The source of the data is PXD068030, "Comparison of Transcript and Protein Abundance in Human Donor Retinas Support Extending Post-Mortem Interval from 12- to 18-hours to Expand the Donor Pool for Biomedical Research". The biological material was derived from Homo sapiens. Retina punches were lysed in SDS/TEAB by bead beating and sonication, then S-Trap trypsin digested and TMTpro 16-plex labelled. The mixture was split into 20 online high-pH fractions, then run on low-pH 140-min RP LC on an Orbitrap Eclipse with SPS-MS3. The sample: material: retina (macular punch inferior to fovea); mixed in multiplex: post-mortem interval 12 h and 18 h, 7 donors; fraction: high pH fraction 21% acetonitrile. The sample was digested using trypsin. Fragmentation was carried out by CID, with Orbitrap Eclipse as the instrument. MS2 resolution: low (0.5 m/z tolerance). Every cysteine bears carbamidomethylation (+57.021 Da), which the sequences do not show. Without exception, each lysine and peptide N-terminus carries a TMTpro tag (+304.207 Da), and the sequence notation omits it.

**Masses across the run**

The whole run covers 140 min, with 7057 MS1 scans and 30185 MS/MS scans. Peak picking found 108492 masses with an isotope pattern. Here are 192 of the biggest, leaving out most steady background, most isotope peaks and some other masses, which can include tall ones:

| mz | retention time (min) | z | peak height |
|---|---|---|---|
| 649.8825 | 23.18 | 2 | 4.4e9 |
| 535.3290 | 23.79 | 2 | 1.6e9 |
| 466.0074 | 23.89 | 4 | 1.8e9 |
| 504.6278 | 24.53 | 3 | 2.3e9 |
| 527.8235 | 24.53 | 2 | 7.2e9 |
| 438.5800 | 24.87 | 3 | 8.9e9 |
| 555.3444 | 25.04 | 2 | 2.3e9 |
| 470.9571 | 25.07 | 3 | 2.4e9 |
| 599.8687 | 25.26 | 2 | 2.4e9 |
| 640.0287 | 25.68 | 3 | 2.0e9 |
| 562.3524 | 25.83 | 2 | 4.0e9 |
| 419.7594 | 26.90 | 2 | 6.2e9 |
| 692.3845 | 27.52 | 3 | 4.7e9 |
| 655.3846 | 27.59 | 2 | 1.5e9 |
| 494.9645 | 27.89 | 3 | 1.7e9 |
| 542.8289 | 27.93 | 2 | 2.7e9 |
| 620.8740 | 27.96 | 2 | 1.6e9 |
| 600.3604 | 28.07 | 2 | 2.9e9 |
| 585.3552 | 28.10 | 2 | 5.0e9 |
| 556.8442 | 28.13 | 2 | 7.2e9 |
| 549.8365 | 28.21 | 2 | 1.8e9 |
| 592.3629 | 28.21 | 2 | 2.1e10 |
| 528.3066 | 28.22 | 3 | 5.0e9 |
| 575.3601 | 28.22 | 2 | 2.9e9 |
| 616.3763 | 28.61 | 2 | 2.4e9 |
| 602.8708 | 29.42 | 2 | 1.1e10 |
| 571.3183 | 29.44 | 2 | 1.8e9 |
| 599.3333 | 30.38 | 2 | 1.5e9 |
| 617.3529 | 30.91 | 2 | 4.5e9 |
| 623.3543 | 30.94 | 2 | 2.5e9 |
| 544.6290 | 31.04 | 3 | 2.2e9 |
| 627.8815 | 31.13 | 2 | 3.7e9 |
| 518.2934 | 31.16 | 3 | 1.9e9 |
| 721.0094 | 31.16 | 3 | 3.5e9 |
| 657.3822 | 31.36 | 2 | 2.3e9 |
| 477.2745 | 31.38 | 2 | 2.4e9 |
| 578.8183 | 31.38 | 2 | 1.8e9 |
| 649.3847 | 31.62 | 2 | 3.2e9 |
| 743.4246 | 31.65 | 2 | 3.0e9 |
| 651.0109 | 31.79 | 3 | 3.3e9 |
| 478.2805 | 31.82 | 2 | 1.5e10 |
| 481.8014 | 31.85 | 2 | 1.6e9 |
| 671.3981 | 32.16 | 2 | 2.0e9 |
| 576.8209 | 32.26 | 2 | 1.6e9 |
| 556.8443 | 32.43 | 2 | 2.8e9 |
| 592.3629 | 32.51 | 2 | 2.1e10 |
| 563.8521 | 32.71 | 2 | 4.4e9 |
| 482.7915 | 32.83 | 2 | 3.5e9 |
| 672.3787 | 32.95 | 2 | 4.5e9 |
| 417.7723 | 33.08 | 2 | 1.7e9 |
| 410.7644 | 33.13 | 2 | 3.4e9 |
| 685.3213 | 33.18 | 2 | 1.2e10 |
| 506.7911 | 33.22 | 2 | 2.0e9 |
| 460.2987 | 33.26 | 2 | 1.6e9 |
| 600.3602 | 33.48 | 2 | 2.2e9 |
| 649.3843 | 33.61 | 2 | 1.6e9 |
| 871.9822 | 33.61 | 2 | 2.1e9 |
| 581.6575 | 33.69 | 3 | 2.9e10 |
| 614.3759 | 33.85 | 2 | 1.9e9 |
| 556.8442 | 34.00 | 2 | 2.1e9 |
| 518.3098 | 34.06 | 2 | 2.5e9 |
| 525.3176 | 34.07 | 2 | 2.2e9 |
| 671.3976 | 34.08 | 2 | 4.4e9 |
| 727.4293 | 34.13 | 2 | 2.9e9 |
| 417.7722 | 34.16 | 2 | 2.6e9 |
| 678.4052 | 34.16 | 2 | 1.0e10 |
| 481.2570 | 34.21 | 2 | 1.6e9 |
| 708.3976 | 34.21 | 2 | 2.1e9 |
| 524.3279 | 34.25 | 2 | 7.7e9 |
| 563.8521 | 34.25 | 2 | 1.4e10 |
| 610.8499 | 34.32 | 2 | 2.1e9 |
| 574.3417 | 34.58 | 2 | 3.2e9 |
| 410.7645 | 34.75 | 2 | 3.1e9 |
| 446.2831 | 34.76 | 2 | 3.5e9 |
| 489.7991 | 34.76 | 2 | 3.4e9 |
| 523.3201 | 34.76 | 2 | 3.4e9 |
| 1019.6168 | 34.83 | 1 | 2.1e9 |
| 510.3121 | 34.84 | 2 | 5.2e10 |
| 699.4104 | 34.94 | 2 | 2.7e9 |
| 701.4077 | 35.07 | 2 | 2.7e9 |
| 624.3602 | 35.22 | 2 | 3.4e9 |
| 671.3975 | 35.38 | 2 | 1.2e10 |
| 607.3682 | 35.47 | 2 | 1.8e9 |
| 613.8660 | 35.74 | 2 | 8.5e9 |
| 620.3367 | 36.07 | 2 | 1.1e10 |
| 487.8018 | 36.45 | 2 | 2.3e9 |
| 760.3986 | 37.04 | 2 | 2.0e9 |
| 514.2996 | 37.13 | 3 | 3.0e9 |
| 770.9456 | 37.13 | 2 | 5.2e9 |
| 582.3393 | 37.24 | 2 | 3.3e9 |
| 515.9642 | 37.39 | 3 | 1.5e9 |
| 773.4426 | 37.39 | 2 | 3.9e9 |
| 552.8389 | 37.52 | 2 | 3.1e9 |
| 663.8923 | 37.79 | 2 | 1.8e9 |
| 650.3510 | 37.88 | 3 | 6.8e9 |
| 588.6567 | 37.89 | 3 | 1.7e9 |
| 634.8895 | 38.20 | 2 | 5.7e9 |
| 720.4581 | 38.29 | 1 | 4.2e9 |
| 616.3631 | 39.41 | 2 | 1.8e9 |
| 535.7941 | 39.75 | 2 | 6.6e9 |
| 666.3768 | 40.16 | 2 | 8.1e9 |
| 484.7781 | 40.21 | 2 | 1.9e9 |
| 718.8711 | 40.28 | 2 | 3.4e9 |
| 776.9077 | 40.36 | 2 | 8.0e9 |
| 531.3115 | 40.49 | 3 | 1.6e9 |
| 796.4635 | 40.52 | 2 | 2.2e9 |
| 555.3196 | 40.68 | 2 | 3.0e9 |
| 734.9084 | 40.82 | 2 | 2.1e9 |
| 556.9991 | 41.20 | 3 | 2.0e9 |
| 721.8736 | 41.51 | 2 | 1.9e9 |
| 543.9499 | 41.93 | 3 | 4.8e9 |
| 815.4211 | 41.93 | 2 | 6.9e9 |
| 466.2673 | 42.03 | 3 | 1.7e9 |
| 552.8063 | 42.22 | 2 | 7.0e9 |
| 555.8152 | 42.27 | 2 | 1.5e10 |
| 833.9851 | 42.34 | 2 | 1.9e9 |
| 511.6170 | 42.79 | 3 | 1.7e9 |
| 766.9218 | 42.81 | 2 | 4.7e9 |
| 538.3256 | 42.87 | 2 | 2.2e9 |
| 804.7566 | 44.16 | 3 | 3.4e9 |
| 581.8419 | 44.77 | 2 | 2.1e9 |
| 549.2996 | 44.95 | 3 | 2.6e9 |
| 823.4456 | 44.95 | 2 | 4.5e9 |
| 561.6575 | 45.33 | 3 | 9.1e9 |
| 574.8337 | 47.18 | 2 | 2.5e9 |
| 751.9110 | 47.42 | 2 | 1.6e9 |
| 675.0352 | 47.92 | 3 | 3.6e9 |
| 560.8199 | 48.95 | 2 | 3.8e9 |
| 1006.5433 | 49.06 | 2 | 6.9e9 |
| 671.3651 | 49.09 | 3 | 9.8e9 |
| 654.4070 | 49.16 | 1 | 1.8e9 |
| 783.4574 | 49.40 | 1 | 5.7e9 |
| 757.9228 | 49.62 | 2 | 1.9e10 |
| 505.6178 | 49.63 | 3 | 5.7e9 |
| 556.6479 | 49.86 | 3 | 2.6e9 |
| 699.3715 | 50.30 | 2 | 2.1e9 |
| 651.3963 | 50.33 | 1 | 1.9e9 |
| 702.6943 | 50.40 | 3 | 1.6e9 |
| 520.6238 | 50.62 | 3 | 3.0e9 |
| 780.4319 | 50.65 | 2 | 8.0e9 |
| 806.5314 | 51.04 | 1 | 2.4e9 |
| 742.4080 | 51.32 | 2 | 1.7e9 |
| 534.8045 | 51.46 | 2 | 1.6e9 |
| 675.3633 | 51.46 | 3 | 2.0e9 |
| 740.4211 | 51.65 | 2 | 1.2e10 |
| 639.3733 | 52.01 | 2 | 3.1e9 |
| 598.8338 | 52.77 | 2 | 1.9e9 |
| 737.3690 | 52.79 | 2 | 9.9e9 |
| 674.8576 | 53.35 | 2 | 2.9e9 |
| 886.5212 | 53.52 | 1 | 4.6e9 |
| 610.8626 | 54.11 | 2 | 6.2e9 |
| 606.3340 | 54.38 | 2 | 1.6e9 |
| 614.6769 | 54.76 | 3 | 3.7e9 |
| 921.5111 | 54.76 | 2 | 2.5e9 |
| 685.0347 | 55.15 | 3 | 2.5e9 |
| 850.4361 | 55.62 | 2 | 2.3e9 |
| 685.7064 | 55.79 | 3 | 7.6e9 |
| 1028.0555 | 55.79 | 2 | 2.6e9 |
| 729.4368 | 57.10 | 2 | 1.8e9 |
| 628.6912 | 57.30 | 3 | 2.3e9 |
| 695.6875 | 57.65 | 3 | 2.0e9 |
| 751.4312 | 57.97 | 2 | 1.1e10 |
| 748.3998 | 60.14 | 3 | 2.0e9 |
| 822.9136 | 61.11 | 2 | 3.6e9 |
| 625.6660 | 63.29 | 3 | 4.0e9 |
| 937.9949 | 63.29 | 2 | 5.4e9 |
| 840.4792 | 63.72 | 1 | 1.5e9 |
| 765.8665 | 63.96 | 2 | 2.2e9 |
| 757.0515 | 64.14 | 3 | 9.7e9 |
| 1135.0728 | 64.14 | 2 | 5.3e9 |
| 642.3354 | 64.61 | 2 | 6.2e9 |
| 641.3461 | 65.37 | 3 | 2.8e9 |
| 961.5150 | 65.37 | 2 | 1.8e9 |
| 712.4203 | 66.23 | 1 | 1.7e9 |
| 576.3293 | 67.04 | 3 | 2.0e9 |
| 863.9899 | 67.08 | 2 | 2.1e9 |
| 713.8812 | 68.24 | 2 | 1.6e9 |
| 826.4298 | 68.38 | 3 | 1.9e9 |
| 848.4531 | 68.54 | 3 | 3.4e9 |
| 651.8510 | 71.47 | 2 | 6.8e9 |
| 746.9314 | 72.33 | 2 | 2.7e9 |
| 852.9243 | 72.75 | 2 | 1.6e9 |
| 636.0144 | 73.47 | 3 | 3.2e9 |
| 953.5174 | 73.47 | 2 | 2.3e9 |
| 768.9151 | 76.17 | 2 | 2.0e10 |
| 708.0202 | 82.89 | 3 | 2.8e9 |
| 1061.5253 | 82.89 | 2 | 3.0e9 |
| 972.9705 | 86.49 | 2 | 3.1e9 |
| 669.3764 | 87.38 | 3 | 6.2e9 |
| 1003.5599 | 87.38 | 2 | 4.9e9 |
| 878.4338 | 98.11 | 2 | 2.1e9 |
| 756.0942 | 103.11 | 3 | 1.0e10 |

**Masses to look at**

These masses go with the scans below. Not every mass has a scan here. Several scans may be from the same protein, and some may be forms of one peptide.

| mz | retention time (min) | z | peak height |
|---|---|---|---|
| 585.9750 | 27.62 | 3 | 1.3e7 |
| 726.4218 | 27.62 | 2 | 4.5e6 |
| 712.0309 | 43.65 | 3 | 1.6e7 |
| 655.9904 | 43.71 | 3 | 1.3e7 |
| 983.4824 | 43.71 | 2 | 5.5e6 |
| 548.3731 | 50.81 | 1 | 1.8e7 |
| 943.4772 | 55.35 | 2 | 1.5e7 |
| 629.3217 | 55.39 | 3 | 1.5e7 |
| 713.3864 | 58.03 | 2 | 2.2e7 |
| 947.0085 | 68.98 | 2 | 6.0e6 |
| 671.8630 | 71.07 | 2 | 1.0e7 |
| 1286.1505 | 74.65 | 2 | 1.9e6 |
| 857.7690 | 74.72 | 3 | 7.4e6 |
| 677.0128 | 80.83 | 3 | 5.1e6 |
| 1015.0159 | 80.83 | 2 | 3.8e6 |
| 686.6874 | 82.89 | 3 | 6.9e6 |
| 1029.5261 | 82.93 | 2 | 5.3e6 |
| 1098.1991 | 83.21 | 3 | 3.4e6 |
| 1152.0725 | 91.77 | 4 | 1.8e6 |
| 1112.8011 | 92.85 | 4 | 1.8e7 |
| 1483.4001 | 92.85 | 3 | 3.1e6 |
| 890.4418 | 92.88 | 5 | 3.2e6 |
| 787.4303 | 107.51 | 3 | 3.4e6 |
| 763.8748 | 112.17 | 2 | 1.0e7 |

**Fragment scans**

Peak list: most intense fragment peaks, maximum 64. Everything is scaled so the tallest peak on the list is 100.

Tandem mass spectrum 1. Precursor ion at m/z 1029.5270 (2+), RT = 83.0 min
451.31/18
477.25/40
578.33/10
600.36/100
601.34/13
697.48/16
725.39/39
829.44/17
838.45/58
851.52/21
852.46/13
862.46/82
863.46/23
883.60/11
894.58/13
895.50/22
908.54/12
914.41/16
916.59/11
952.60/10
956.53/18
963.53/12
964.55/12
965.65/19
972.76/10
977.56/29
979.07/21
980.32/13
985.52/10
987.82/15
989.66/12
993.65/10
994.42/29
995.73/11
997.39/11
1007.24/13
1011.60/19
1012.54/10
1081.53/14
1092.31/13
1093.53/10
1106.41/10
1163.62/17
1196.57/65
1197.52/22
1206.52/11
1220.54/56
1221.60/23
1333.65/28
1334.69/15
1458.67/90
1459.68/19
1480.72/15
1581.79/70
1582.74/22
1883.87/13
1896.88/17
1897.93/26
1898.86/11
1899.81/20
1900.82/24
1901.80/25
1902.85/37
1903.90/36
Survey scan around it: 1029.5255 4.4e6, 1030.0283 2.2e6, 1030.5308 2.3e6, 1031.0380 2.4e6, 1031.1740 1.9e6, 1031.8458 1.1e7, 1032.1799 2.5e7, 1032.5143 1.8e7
Marked peaks: 477.25 (b2), 578.33 (b3), 600.36 (y5), 601.34 (y5 M+1), 697.48 (y6-H2O or a4), 725.39 (b4), 838.45 (b5), 862.46 (y7), 863.46 (y7 M+1), 895.50 (b6), 952.60 (b7), 977.56 (y8), 1081.53 (b8), 1106.41 (y9), 1163.62 (y10), 1196.57 (b9), 1197.52 (b9 M+1), 1220.54 (y11), 1221.60 (y11 M+1), 1333.65 (y12), 1334.69 (y12 M+1), 1458.67 (b11), 1459.68 (b11 M+1), 1480.72 (y13), 1581.79 (y14), 1582.74 (y14 M+1), 1883.87 (b15)
Proposed peptide: GDTFLGGEDFDQALLR [high, 99%]

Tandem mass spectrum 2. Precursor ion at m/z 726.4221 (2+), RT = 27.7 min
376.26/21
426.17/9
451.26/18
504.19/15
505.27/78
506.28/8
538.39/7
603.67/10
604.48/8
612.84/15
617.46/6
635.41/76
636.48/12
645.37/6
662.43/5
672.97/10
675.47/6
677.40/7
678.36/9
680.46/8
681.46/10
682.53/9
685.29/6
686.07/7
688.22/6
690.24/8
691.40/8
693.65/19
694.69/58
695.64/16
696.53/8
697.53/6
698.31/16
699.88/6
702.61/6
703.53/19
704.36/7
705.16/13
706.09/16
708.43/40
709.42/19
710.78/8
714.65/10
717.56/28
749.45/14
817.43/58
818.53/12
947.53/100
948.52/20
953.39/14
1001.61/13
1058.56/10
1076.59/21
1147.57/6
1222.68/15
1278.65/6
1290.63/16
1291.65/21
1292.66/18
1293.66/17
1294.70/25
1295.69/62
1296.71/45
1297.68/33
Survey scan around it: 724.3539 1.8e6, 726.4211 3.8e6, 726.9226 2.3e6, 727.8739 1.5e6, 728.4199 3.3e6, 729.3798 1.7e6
Marked peaks: 376.26 (b1), 451.26 (y1), 505.27 (b2), 506.28 (b2 M+1), 538.39 (y2), 617.46 (y3-H2O), 635.41 (y3), 636.48 (y3 M+1), 675.47 (a4), 685.29 (b4-H2O), 703.53 (b4), 704.36 (b4 M+1), 717.56 (prec-H2O(2+)), 749.45 (y4), 817.43 (b5), 818.53 (b5 M+1), 947.53 (y6), 948.52 (y6 M+1), 1001.61 (b7), 1058.56 (y7-H2O), 1076.59 (y7)
Proposed peptide: AEPTNPSK [high, 99%]

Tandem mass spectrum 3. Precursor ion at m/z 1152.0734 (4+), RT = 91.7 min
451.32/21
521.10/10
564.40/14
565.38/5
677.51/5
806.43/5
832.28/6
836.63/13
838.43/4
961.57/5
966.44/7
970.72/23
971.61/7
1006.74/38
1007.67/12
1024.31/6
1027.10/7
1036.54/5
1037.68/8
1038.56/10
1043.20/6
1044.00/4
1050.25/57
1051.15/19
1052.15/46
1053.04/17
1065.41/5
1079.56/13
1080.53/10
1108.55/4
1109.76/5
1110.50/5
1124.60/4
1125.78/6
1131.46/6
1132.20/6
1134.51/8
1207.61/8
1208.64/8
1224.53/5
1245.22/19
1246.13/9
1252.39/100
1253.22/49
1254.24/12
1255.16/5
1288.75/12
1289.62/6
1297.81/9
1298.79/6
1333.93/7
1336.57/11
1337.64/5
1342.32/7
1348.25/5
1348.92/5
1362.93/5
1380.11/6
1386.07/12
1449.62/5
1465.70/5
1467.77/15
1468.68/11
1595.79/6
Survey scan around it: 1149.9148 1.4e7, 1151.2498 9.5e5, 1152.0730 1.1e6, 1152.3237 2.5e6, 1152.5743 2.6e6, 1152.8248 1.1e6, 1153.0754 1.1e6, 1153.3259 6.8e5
Marked peaks: 451.32 (y1), 564.40 (y2), 565.38 (y2 M+1), 677.51 (y3), 806.43 (y4), 836.63 (y13(2+)), 838.43 (b4), 966.44 (b5), 970.72 (b13(2+)), 1006.74 (y16(2+)), 1036.54 (y6), 1050.25 (y17(2+)), 1052.15 (b14(2+)), 1079.56 (b6), 1080.53 (b6 M+1), 1207.61 (b7), 1245.22 (b18-H2O(2+)), 1252.39 (y21(2+)), 1288.75 (b19-H2O(2+)), 1297.81 (b19(2+)), 1333.93 (y22(2+)), 1336.57 (b8), 1337.64 (b8 M+1), 1465.70 (b9), 1467.77 (b22(2+))
Proposed peptide: R[Deamidated]TFQQIQEEEDDDYPGSYSPQDPSAGPLLTEELIK [fairly high, 85%]

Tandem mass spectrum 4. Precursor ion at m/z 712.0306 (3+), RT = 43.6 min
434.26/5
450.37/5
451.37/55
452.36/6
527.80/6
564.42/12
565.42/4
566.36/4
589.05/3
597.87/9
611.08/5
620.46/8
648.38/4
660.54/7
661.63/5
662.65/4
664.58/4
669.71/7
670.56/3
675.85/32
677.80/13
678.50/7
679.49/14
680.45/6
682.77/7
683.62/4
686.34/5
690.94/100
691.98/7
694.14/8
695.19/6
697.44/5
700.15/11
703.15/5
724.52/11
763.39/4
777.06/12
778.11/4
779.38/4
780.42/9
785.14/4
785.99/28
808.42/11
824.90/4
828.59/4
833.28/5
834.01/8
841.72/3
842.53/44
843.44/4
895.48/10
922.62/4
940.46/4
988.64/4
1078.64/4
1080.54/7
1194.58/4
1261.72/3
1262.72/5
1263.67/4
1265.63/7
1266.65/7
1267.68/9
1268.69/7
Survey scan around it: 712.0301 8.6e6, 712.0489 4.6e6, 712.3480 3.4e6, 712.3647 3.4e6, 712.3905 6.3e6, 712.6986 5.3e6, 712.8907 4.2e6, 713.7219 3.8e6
Marked peaks: 434.26 (b1), 451.37 (y1), 452.36 (y1 M+1), 527.80 (y6(2+)), 564.42 (y2), 565.42 (y2 M+1), 597.87 (b8(2+)), 620.46 (y8(2+)), 677.80 (b9(2+)), 679.49 (y3), 680.45 (y3 M+1), 777.06 (b11-H2O(2+)), 780.42 (y4 or a4), 785.99 (b11(2+)), 808.42 (b4), 842.53 (b12(2+)), 895.48 (b5), 940.46 (y5), 1080.54 (b7), 1194.58 (b8)
Proposed peptide: ETCLSGQNCTDIK [high, 99%]

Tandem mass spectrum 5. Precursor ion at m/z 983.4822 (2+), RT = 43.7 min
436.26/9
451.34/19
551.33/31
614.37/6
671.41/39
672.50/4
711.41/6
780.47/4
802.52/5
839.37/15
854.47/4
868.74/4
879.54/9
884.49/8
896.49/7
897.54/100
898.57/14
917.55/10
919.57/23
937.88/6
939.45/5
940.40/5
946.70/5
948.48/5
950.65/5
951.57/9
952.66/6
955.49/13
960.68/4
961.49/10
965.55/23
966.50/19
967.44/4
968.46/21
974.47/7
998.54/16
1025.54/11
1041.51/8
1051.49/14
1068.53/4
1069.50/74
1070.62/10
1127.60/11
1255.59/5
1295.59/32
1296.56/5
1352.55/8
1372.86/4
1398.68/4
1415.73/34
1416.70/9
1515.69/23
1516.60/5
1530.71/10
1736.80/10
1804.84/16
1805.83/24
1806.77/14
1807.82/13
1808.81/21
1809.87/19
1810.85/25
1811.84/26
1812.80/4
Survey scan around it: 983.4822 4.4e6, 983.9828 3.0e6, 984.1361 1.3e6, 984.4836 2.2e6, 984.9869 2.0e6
Marked peaks: 436.26 (b1), 451.34 (y1), 551.33 (b2), 614.37 (y2), 671.41 (y3), 672.50 (y3 M+1), 711.41 (b3), 839.37 (b4), 879.54 (y5-H2O), 897.54 (y5), 898.57 (y5 M+1), 968.46 (b5), 974.47 (prec-H2O(2+)), 998.54 (y6), 1041.51 (a6), 1051.49 (b6-H2O), 1069.50 (b6), 1070.62 (b6 M+1), 1127.60 (y7), 1255.59 (y8), 1295.59 (b8), 1296.56 (b8 M+1), 1352.55 (b9), 1398.68 (y9-NH3), 1415.73 (y9), 1416.70 (y9 M+1), 1515.69 (b10), 1516.60 (b10 M+1), 1530.71 (y10)
Proposed peptide: MDCQETPEGYK [high, 99%]

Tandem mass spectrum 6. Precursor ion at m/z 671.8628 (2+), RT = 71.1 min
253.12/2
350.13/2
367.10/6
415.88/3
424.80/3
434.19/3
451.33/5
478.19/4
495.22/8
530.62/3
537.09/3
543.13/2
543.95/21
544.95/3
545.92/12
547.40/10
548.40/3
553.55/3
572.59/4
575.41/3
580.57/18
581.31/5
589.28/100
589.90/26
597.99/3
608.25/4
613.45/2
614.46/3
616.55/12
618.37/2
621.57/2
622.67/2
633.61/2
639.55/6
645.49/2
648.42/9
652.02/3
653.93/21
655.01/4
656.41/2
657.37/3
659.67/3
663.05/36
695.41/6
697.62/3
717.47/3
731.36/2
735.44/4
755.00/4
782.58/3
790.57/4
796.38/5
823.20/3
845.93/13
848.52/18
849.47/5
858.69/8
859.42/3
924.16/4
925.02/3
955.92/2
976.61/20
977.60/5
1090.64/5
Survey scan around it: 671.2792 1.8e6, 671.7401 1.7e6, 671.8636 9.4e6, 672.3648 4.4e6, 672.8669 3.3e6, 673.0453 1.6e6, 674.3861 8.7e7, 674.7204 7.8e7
Marked peaks: 253.12 (y2), 350.13 (y3-NH3), 367.10 (y3), 478.19 (y4-NH3), 495.22 (y4), 547.40 (b2), 548.40 (b2 M+1), 608.25 (y5), 648.42 (b3), 663.05 (prec-H2O(2+)), 695.41 (y6), 717.47 (b4-H2O), 735.44 (b4), 796.38 (y7), 848.52 (b5), 849.47 (b5 M+1), 976.61 (b6), 977.60 (b6 M+1), 1090.64 (b7)
Proposed peptide: EITSLQNSF [high, 99%]

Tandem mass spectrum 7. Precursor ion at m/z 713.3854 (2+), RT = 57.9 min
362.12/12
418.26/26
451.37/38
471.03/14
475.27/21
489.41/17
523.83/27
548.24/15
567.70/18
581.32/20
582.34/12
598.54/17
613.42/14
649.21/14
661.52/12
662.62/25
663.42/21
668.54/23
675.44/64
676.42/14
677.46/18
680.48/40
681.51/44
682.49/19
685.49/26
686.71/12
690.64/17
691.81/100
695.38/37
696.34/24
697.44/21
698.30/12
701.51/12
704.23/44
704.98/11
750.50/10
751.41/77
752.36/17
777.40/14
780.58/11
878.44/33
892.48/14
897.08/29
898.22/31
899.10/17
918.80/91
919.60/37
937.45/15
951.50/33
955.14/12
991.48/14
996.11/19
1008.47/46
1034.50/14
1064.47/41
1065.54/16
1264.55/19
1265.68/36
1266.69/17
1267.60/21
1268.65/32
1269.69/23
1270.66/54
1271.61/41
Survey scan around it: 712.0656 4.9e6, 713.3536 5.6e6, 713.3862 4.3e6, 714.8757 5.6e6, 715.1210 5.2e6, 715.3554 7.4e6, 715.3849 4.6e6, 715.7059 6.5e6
Marked peaks: 418.26 (b1), 475.27 (y4), 489.41 (b2), 675.44 (b4), 676.42 (b4 M+1), 704.23 (prec-H2O(2+)), 751.41 (y6), 752.36 (y6 M+1), 937.45 (y8), 951.50 (b6), 991.48 (y9-NH3), 1008.47 (y9)
Proposed peptide: LAADFENSVR [fairly high, 95%]

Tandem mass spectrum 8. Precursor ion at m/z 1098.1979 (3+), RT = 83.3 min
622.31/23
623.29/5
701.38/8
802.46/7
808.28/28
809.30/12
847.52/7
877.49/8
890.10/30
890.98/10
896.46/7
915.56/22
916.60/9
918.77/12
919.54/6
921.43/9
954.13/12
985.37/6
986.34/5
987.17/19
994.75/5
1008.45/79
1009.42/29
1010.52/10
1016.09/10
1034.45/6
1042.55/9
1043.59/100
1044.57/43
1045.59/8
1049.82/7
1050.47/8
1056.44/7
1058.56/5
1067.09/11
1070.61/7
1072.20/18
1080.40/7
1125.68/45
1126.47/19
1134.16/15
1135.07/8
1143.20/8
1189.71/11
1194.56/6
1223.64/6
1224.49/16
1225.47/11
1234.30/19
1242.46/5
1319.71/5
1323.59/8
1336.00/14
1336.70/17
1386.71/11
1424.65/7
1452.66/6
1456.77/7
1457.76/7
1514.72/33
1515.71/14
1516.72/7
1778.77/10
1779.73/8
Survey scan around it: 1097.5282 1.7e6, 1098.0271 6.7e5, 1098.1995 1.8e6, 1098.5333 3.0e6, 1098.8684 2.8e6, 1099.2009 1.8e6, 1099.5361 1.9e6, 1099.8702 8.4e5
Marked peaks: 622.31 (y5), 623.29 (y5 M+1), 701.38 (b4), 802.46 (b5), 808.28 (y6), 809.30 (y6 M+1), 890.10 (y15(2+)), 915.56 (b6), 916.60 (b6 M+1), 921.43 (y7), 954.13 (y16(2+)), 1008.45 (y8), 1009.42 (y8 M+1), 1043.59 (b7), 1044.57 (b7 M+1), 1050.47 (b16(2+)), 1125.68 (y19(2+)), 1134.16 (b18-H2O(2+)), 1143.20 (b18(2+)), 1189.71 (y20(2+)), 1194.56 (y10), 1234.30 (b20-H2O(2+)), 1323.59 (y11), 1336.00 (b21(2+)), 1386.71 (b10), 1514.72 (b11), 1515.71 (b11 M+1), 1778.77 (y15), 1779.73 (y15 M+1)
Proposed peptide: GPEITLQPDMQPTEQESVSLWCTADR [fairly high, 90%]

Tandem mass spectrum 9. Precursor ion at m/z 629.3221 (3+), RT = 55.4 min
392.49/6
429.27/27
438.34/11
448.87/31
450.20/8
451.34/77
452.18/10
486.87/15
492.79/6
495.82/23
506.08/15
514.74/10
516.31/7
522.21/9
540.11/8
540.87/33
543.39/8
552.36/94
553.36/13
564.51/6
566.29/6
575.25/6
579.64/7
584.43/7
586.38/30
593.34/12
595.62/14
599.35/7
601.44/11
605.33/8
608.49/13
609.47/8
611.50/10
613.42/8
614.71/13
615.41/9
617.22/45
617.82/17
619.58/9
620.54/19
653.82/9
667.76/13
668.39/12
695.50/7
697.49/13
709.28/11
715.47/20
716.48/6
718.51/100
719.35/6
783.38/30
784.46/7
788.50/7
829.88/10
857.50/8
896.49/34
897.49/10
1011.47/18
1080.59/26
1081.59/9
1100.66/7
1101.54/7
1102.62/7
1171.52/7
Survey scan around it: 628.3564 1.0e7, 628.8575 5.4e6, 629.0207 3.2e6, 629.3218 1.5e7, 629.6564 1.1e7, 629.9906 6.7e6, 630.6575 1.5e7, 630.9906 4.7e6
Marked peaks: 438.34 (y4(2+)), 448.87 (b5(2+)), 451.34 (y1), 452.18 (y1 M+1), 486.87 (y5-H2O(2+)), 495.82 (y5(2+)), 543.39 (y6-H2O(2+)), 552.36 (y2), 553.36 (y2 M+1), 586.38 (b7(2+)), 667.76 (b8(2+)), 715.47 (y3), 716.48 (y3 M+1), 718.51 (b9(2+)), 783.38 (b4), 784.46 (b4 M+1), 857.50 (y4-H2O), 896.49 (b5), 897.49 (b5 M+1), 1011.47 (b6), 1171.52 (b7)
Proposed peptide: YDEAIDCYTK [high, 99%]

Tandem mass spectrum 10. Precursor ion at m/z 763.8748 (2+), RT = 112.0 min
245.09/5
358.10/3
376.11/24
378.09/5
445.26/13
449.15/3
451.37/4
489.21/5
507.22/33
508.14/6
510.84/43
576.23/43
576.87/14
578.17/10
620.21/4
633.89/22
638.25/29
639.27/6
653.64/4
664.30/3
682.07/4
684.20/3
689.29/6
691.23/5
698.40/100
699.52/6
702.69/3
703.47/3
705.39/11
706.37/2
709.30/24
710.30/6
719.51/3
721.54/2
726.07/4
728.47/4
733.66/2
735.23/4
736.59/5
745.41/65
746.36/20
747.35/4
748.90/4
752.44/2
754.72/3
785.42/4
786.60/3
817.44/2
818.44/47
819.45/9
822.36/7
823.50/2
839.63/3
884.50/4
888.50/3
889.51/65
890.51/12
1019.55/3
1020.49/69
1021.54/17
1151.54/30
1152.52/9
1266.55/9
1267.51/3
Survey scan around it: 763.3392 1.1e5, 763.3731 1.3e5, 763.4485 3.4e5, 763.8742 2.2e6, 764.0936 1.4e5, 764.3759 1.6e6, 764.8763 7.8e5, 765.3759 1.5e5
Marked peaks: 358.10 (y3-H2O), 376.11 (y3), 489.21 (y4-H2O), 507.22 (y4), 508.14 (y4 M+1), 620.21 (y5-H2O), 638.25 (y5), 639.27 (y5 M+1), 691.23 (y6-H2O), 705.39 (b4), 706.37 (b4 M+1), 709.30 (y6), 710.30 (y6 M+1), 818.44 (b5), 819.45 (b5 M+1), 822.36 (y7), 823.50 (y7 M+1), 889.51 (b6), 890.51 (b6 M+1), 1020.49 (b7), 1021.54 (b7 M+1), 1151.54 (b8), 1152.52 (b8 M+1), 1266.55 (b9), 1267.51 (b9 M+1)
Proposed peptide: GDDLLAMMDEL [high, 99%]

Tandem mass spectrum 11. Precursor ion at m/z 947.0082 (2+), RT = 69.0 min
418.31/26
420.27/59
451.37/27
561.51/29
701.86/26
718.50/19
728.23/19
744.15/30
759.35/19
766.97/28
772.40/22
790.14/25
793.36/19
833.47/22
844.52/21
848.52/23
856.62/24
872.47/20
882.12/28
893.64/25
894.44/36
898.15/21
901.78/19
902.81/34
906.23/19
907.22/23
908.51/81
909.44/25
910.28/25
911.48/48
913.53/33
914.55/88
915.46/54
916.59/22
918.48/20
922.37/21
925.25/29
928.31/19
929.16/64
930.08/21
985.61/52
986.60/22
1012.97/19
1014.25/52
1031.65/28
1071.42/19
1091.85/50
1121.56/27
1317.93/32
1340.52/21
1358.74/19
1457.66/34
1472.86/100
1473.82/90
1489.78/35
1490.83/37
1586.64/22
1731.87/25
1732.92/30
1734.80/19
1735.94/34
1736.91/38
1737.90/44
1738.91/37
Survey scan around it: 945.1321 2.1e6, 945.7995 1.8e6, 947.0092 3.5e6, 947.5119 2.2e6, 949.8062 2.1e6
Marked peaks: 793.36 (b4), 872.47 (y7), 908.51 (b5), 909.44 (b5 M+1), 985.61 (y8), 986.60 (y8 M+1), 1358.74 (y11), 1489.78 (y12), 1490.83 (y12 M+1)
Proposed peptide: VMEEDLQSQLLQR [fairly high, 90%]

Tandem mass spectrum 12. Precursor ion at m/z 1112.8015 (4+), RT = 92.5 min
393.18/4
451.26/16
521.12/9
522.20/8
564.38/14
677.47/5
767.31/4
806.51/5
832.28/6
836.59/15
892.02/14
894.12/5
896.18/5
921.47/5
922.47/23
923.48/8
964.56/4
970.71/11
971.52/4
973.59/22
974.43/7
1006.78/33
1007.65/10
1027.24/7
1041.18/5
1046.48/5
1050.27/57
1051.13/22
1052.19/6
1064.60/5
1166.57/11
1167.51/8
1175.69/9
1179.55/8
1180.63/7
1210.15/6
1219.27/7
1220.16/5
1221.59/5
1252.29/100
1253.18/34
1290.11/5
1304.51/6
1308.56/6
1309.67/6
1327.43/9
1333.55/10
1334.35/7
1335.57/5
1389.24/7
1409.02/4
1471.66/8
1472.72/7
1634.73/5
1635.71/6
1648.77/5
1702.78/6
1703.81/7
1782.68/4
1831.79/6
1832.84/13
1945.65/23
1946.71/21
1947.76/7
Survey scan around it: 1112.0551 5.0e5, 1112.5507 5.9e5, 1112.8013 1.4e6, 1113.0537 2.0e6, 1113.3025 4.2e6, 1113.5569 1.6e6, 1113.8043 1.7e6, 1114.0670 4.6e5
Relative to scan 3, this peptide measures about 157.09 Da lighter. Recurring here: that scan's y2, y3, y4, y13(2+), y16(2+), y17(2+), y21(2+) and y22(2+). Shifted by that mass, divided by the ion's charge: scan 3's b6 to 922.47 (b5 here), b8 to 1179.55 (b7 here), b9 to 1308.56 (b8 here), b13(2+) to 892.02 (b12(2+) here), b14(2+) to 973.59 (b13(2+) here).
Marked peaks: 451.26 (y1), 564.38 (y2), 677.47 (y3), 806.51 (y4), 836.59 (y13(2+)), 892.02 (b12(2+)), 894.12 (y14(2+)), 922.47 (b5), 923.48 (b5 M+1), 973.59 (b13(2+)), 1006.78 (y16(2+)), 1041.18 (y17-H2O(2+)), 1050.27 (y17(2+)), 1179.55 (b7), 1180.63 (b7 M+1), 1210.15 (b18-H2O(2+)), 1252.29 (y21(2+)), 1308.56 (b8), 1333.55 (y22(2+)), 1389.24 (b21(2+)), 1635.71 (y27(2+)), 1782.68 (b12)
Proposed peptide: TFQQIQEEEDDDYPGSYSPQDPSAGPLLTEELIK [fairly high, 90%]

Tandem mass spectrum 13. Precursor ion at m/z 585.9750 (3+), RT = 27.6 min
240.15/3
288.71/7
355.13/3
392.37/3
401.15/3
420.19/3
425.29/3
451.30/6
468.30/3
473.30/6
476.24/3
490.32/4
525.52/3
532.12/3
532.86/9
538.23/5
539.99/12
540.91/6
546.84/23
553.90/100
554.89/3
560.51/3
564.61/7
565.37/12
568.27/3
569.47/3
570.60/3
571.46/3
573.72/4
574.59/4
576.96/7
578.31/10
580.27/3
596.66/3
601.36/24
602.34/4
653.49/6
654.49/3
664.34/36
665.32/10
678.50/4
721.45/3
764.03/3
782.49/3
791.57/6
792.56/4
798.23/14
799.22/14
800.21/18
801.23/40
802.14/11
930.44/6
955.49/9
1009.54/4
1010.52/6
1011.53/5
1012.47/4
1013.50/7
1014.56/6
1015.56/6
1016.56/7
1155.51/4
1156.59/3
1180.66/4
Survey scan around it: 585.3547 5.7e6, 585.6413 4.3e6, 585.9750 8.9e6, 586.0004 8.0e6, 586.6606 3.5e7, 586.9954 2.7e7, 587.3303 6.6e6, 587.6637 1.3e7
Marked peaks: 401.15 (y7(2+)), 420.19 (y4), 473.30 (b2), 546.84 (b7(2+)), 578.31 (y10(2+)), 601.36 (b3), 602.34 (b3 M+1), 664.34 (y6), 665.32 (y6 M+1), 791.57 (b12(2+)), 801.23 (y7), 802.14 (y7 M+1), 930.44 (y8), 955.49 (b6), 1155.51 (y10), 1156.59 (y10 M+1)
Proposed peptide: PAQPQEHPFASSR [high, 99%]

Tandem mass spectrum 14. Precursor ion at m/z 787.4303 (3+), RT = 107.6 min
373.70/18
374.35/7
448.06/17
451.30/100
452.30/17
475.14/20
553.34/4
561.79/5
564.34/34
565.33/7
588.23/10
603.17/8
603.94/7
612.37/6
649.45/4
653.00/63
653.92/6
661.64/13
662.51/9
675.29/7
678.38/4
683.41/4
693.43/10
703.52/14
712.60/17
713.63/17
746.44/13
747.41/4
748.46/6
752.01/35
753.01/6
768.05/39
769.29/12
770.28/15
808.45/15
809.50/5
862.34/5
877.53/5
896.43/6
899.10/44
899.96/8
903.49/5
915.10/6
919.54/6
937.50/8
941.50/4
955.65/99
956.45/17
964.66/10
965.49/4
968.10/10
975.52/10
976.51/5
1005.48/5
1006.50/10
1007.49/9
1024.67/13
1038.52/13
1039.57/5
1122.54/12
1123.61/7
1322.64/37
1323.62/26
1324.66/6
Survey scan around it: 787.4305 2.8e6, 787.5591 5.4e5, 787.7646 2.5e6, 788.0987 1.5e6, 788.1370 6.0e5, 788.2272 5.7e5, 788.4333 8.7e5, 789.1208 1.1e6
Marked peaks: 451.30 (y1), 452.30 (y1 M+1), 561.79 (b7(2+)), 564.34 (y2), 565.33 (y2 M+1), 612.37 (b8(2+)), 653.00 (b9-H2O(2+)), 661.64 (b9(2+)), 693.43 (y3), 703.52 (b10-H2O(2+)), 712.60 (b10(2+)), 747.41 (b4), 768.05 (b11-H2O(2+)), 808.45 (y4), 809.50 (y4 M+1), 862.34 (b5), 899.10 (b13(2+)), 919.54 (y5-H2O), 937.50 (y5), 955.65 (b14(2+)), 975.52 (b6), 976.51 (b6 M+1), 1038.52 (y6), 1039.57 (y6 M+1), 1122.54 (b7), 1123.61 (b7 M+1), 1322.64 (b9), 1323.62 (b9 M+1)
Proposed peptide: DLVDDIFTVTEDEIK [high, 99%]

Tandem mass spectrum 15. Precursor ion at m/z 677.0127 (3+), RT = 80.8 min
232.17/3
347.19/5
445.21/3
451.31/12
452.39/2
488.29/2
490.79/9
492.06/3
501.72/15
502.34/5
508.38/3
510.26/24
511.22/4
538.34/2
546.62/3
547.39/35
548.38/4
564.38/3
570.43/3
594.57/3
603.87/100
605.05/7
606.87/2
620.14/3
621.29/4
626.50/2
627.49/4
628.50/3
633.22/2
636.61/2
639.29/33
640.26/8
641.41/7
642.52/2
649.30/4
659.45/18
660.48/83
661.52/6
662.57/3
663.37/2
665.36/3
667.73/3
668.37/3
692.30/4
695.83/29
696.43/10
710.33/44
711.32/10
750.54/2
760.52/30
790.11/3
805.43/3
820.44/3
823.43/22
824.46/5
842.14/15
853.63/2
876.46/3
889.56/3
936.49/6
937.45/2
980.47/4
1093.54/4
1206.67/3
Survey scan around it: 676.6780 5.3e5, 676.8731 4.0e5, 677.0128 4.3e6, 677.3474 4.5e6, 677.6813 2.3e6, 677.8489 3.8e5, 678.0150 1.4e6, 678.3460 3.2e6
Marked peaks: 232.17 (y2), 347.19 (y3), 490.79 (b6(2+)), 510.26 (y4), 511.22 (y4 M+1), 538.34 (b7-H2O(2+)), 547.39 (b7(2+)), 603.87 (b8(2+)), 621.29 (y5-H2O), 639.29 (y5), 640.26 (y5 M+1), 660.48 (b9(2+)), 692.30 (y6-H2O), 695.83 (b10(2+)), 710.33 (y6), 711.32 (y6 M+1), 760.52 (b11(2+)), 805.43 (y7-H2O), 820.44 (b5), 823.43 (y7), 824.46 (y7 M+1), 842.14 (b12(2+)), 936.49 (y8), 937.45 (y8 M+1), 980.47 (b6), 1093.54 (b7), 1206.67 (b8)
Proposed peptide: TVDEACLLLAEYN[Deamidated]GR [high, 98%]

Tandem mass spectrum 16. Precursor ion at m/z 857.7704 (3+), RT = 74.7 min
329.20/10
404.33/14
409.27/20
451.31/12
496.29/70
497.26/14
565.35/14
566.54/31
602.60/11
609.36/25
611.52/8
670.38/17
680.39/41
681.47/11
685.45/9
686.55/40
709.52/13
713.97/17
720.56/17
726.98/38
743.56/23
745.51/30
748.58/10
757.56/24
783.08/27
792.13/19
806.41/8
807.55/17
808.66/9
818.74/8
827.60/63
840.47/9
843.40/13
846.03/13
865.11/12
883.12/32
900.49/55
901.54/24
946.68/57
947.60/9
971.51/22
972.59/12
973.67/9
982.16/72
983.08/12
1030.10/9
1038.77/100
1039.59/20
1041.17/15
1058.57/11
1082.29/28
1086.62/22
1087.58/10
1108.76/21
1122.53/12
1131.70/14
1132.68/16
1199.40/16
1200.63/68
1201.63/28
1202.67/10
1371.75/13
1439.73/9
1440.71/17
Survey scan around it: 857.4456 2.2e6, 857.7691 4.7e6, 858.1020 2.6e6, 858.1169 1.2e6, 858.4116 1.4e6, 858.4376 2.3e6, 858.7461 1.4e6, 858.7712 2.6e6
Marked peaks: 404.33 (b1), 409.27 (y3), 496.29 (y4), 497.26 (y4 M+1), 609.36 (y5), 680.39 (y6), 681.47 (y6 M+1), 686.55 (y13(2+)), 713.97 (b10(2+)), 743.56 (y14(2+)), 745.51 (b4), 748.58 (b11-H2O(2+)), 757.56 (b11(2+)), 792.13 (b12-H2O(2+)), 827.60 (b13-H2O(2+)), 843.40 (y7), 865.11 (b14(2+)), 900.49 (y8), 901.54 (y8 M+1), 946.68 (b15(2+)), 971.51 (y9), 972.59 (y9 M+1), 982.16 (b16(2+)), 1038.77 (b17(2+)), 1058.57 (y10), 1082.29 (b18(2+)), 1086.62 (b7), 1087.58 (b7 M+1), 1108.76 (b19-H2O(2+)), 1199.40 (b20(2+)), 1200.63 (b8), 1201.63 (b8 M+1), 1371.75 (y13)
Proposed peptide: VLEVDPENPESSAGYAISAYR [high, 99%]

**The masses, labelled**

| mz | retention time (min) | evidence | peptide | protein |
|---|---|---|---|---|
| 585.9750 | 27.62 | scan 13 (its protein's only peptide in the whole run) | PAQPQEHPFASSR | SEC23B (rests on one peptide) |
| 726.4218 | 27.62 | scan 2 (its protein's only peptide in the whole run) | AEPTNPSK | PYCARD (rests on one peptide) |
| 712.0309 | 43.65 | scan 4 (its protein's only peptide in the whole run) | ETCLSGQNCTDIK | ARHGAP5 (rests on one peptide) |
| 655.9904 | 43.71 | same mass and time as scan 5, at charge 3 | MDCQETPEGYK | FLNB |
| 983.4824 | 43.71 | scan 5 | MDCQETPEGYK | FLNB |
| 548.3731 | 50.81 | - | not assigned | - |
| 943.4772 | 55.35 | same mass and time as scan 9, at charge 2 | YDEAIDCYTK | RPAP3 |
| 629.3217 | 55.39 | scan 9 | YDEAIDCYTK | RPAP3 |
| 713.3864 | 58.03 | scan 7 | LAADFENSVR | IFIT1 |
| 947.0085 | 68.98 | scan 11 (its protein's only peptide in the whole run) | VMEEDLQSQLLQR | NUDT18 (rests on one peptide) |
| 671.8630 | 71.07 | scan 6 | EITSLQNSF | SLMAP |
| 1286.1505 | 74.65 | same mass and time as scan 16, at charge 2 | VLEVDPENPESSAGYAISAYR | IFIT1 |
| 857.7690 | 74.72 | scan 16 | VLEVDPENPESSAGYAISAYR | IFIT1 |
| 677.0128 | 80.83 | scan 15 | TVDEACLLLAEYN[Deamidated]GR | RPRD1B |
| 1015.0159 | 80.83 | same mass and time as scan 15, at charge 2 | TVDEACLLLAEYN[Deamidated]GR | RPRD1B |
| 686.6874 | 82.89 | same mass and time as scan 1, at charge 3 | GDTFLGGEDFDQALLR | HSPA9 |
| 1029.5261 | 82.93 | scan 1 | GDTFLGGEDFDQALLR | HSPA9 |
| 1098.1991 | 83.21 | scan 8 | GPEITLQPDMQPTEQESVSLWCTADR | KDR |
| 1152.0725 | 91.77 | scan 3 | R[Deamidated]TFQQIQEEEDDDYPGSYSPQDPSAGPLLTEELIK | RPRD1B |
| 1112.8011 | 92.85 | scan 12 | TFQQIQEEEDDDYPGSYSPQDPSAGPLLTEELIK | RPRD1B |
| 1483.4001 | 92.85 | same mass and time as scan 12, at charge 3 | TFQQIQEEEDDDYPGSYSPQDPSAGPLLTEELIK | RPRD1B |
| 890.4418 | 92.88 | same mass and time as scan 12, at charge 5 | TFQQIQEEEDDDYPGSYSPQDPSAGPLLTEELIK | RPRD1B |
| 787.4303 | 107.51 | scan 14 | DLVDDIFTVTEDEIK | SRR |
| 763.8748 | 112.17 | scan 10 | GDDLLAMMDEL | OSCP1 |

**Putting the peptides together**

- Scans 3, 12 and 15: 3 peptides of Regulation of nuclear pre-mRNA domain-containing protein 1B (RPRD1B, Q9NQG5). These scans cover residues 148-182 and 229-243 of its 326 residues.
- Scans 7 and 16: 2 peptides of Antiviral innate immune response effector IFIT1 (IFIT1, P09914). These scans cover residues 167-187 and 466-475 of its 478 residues.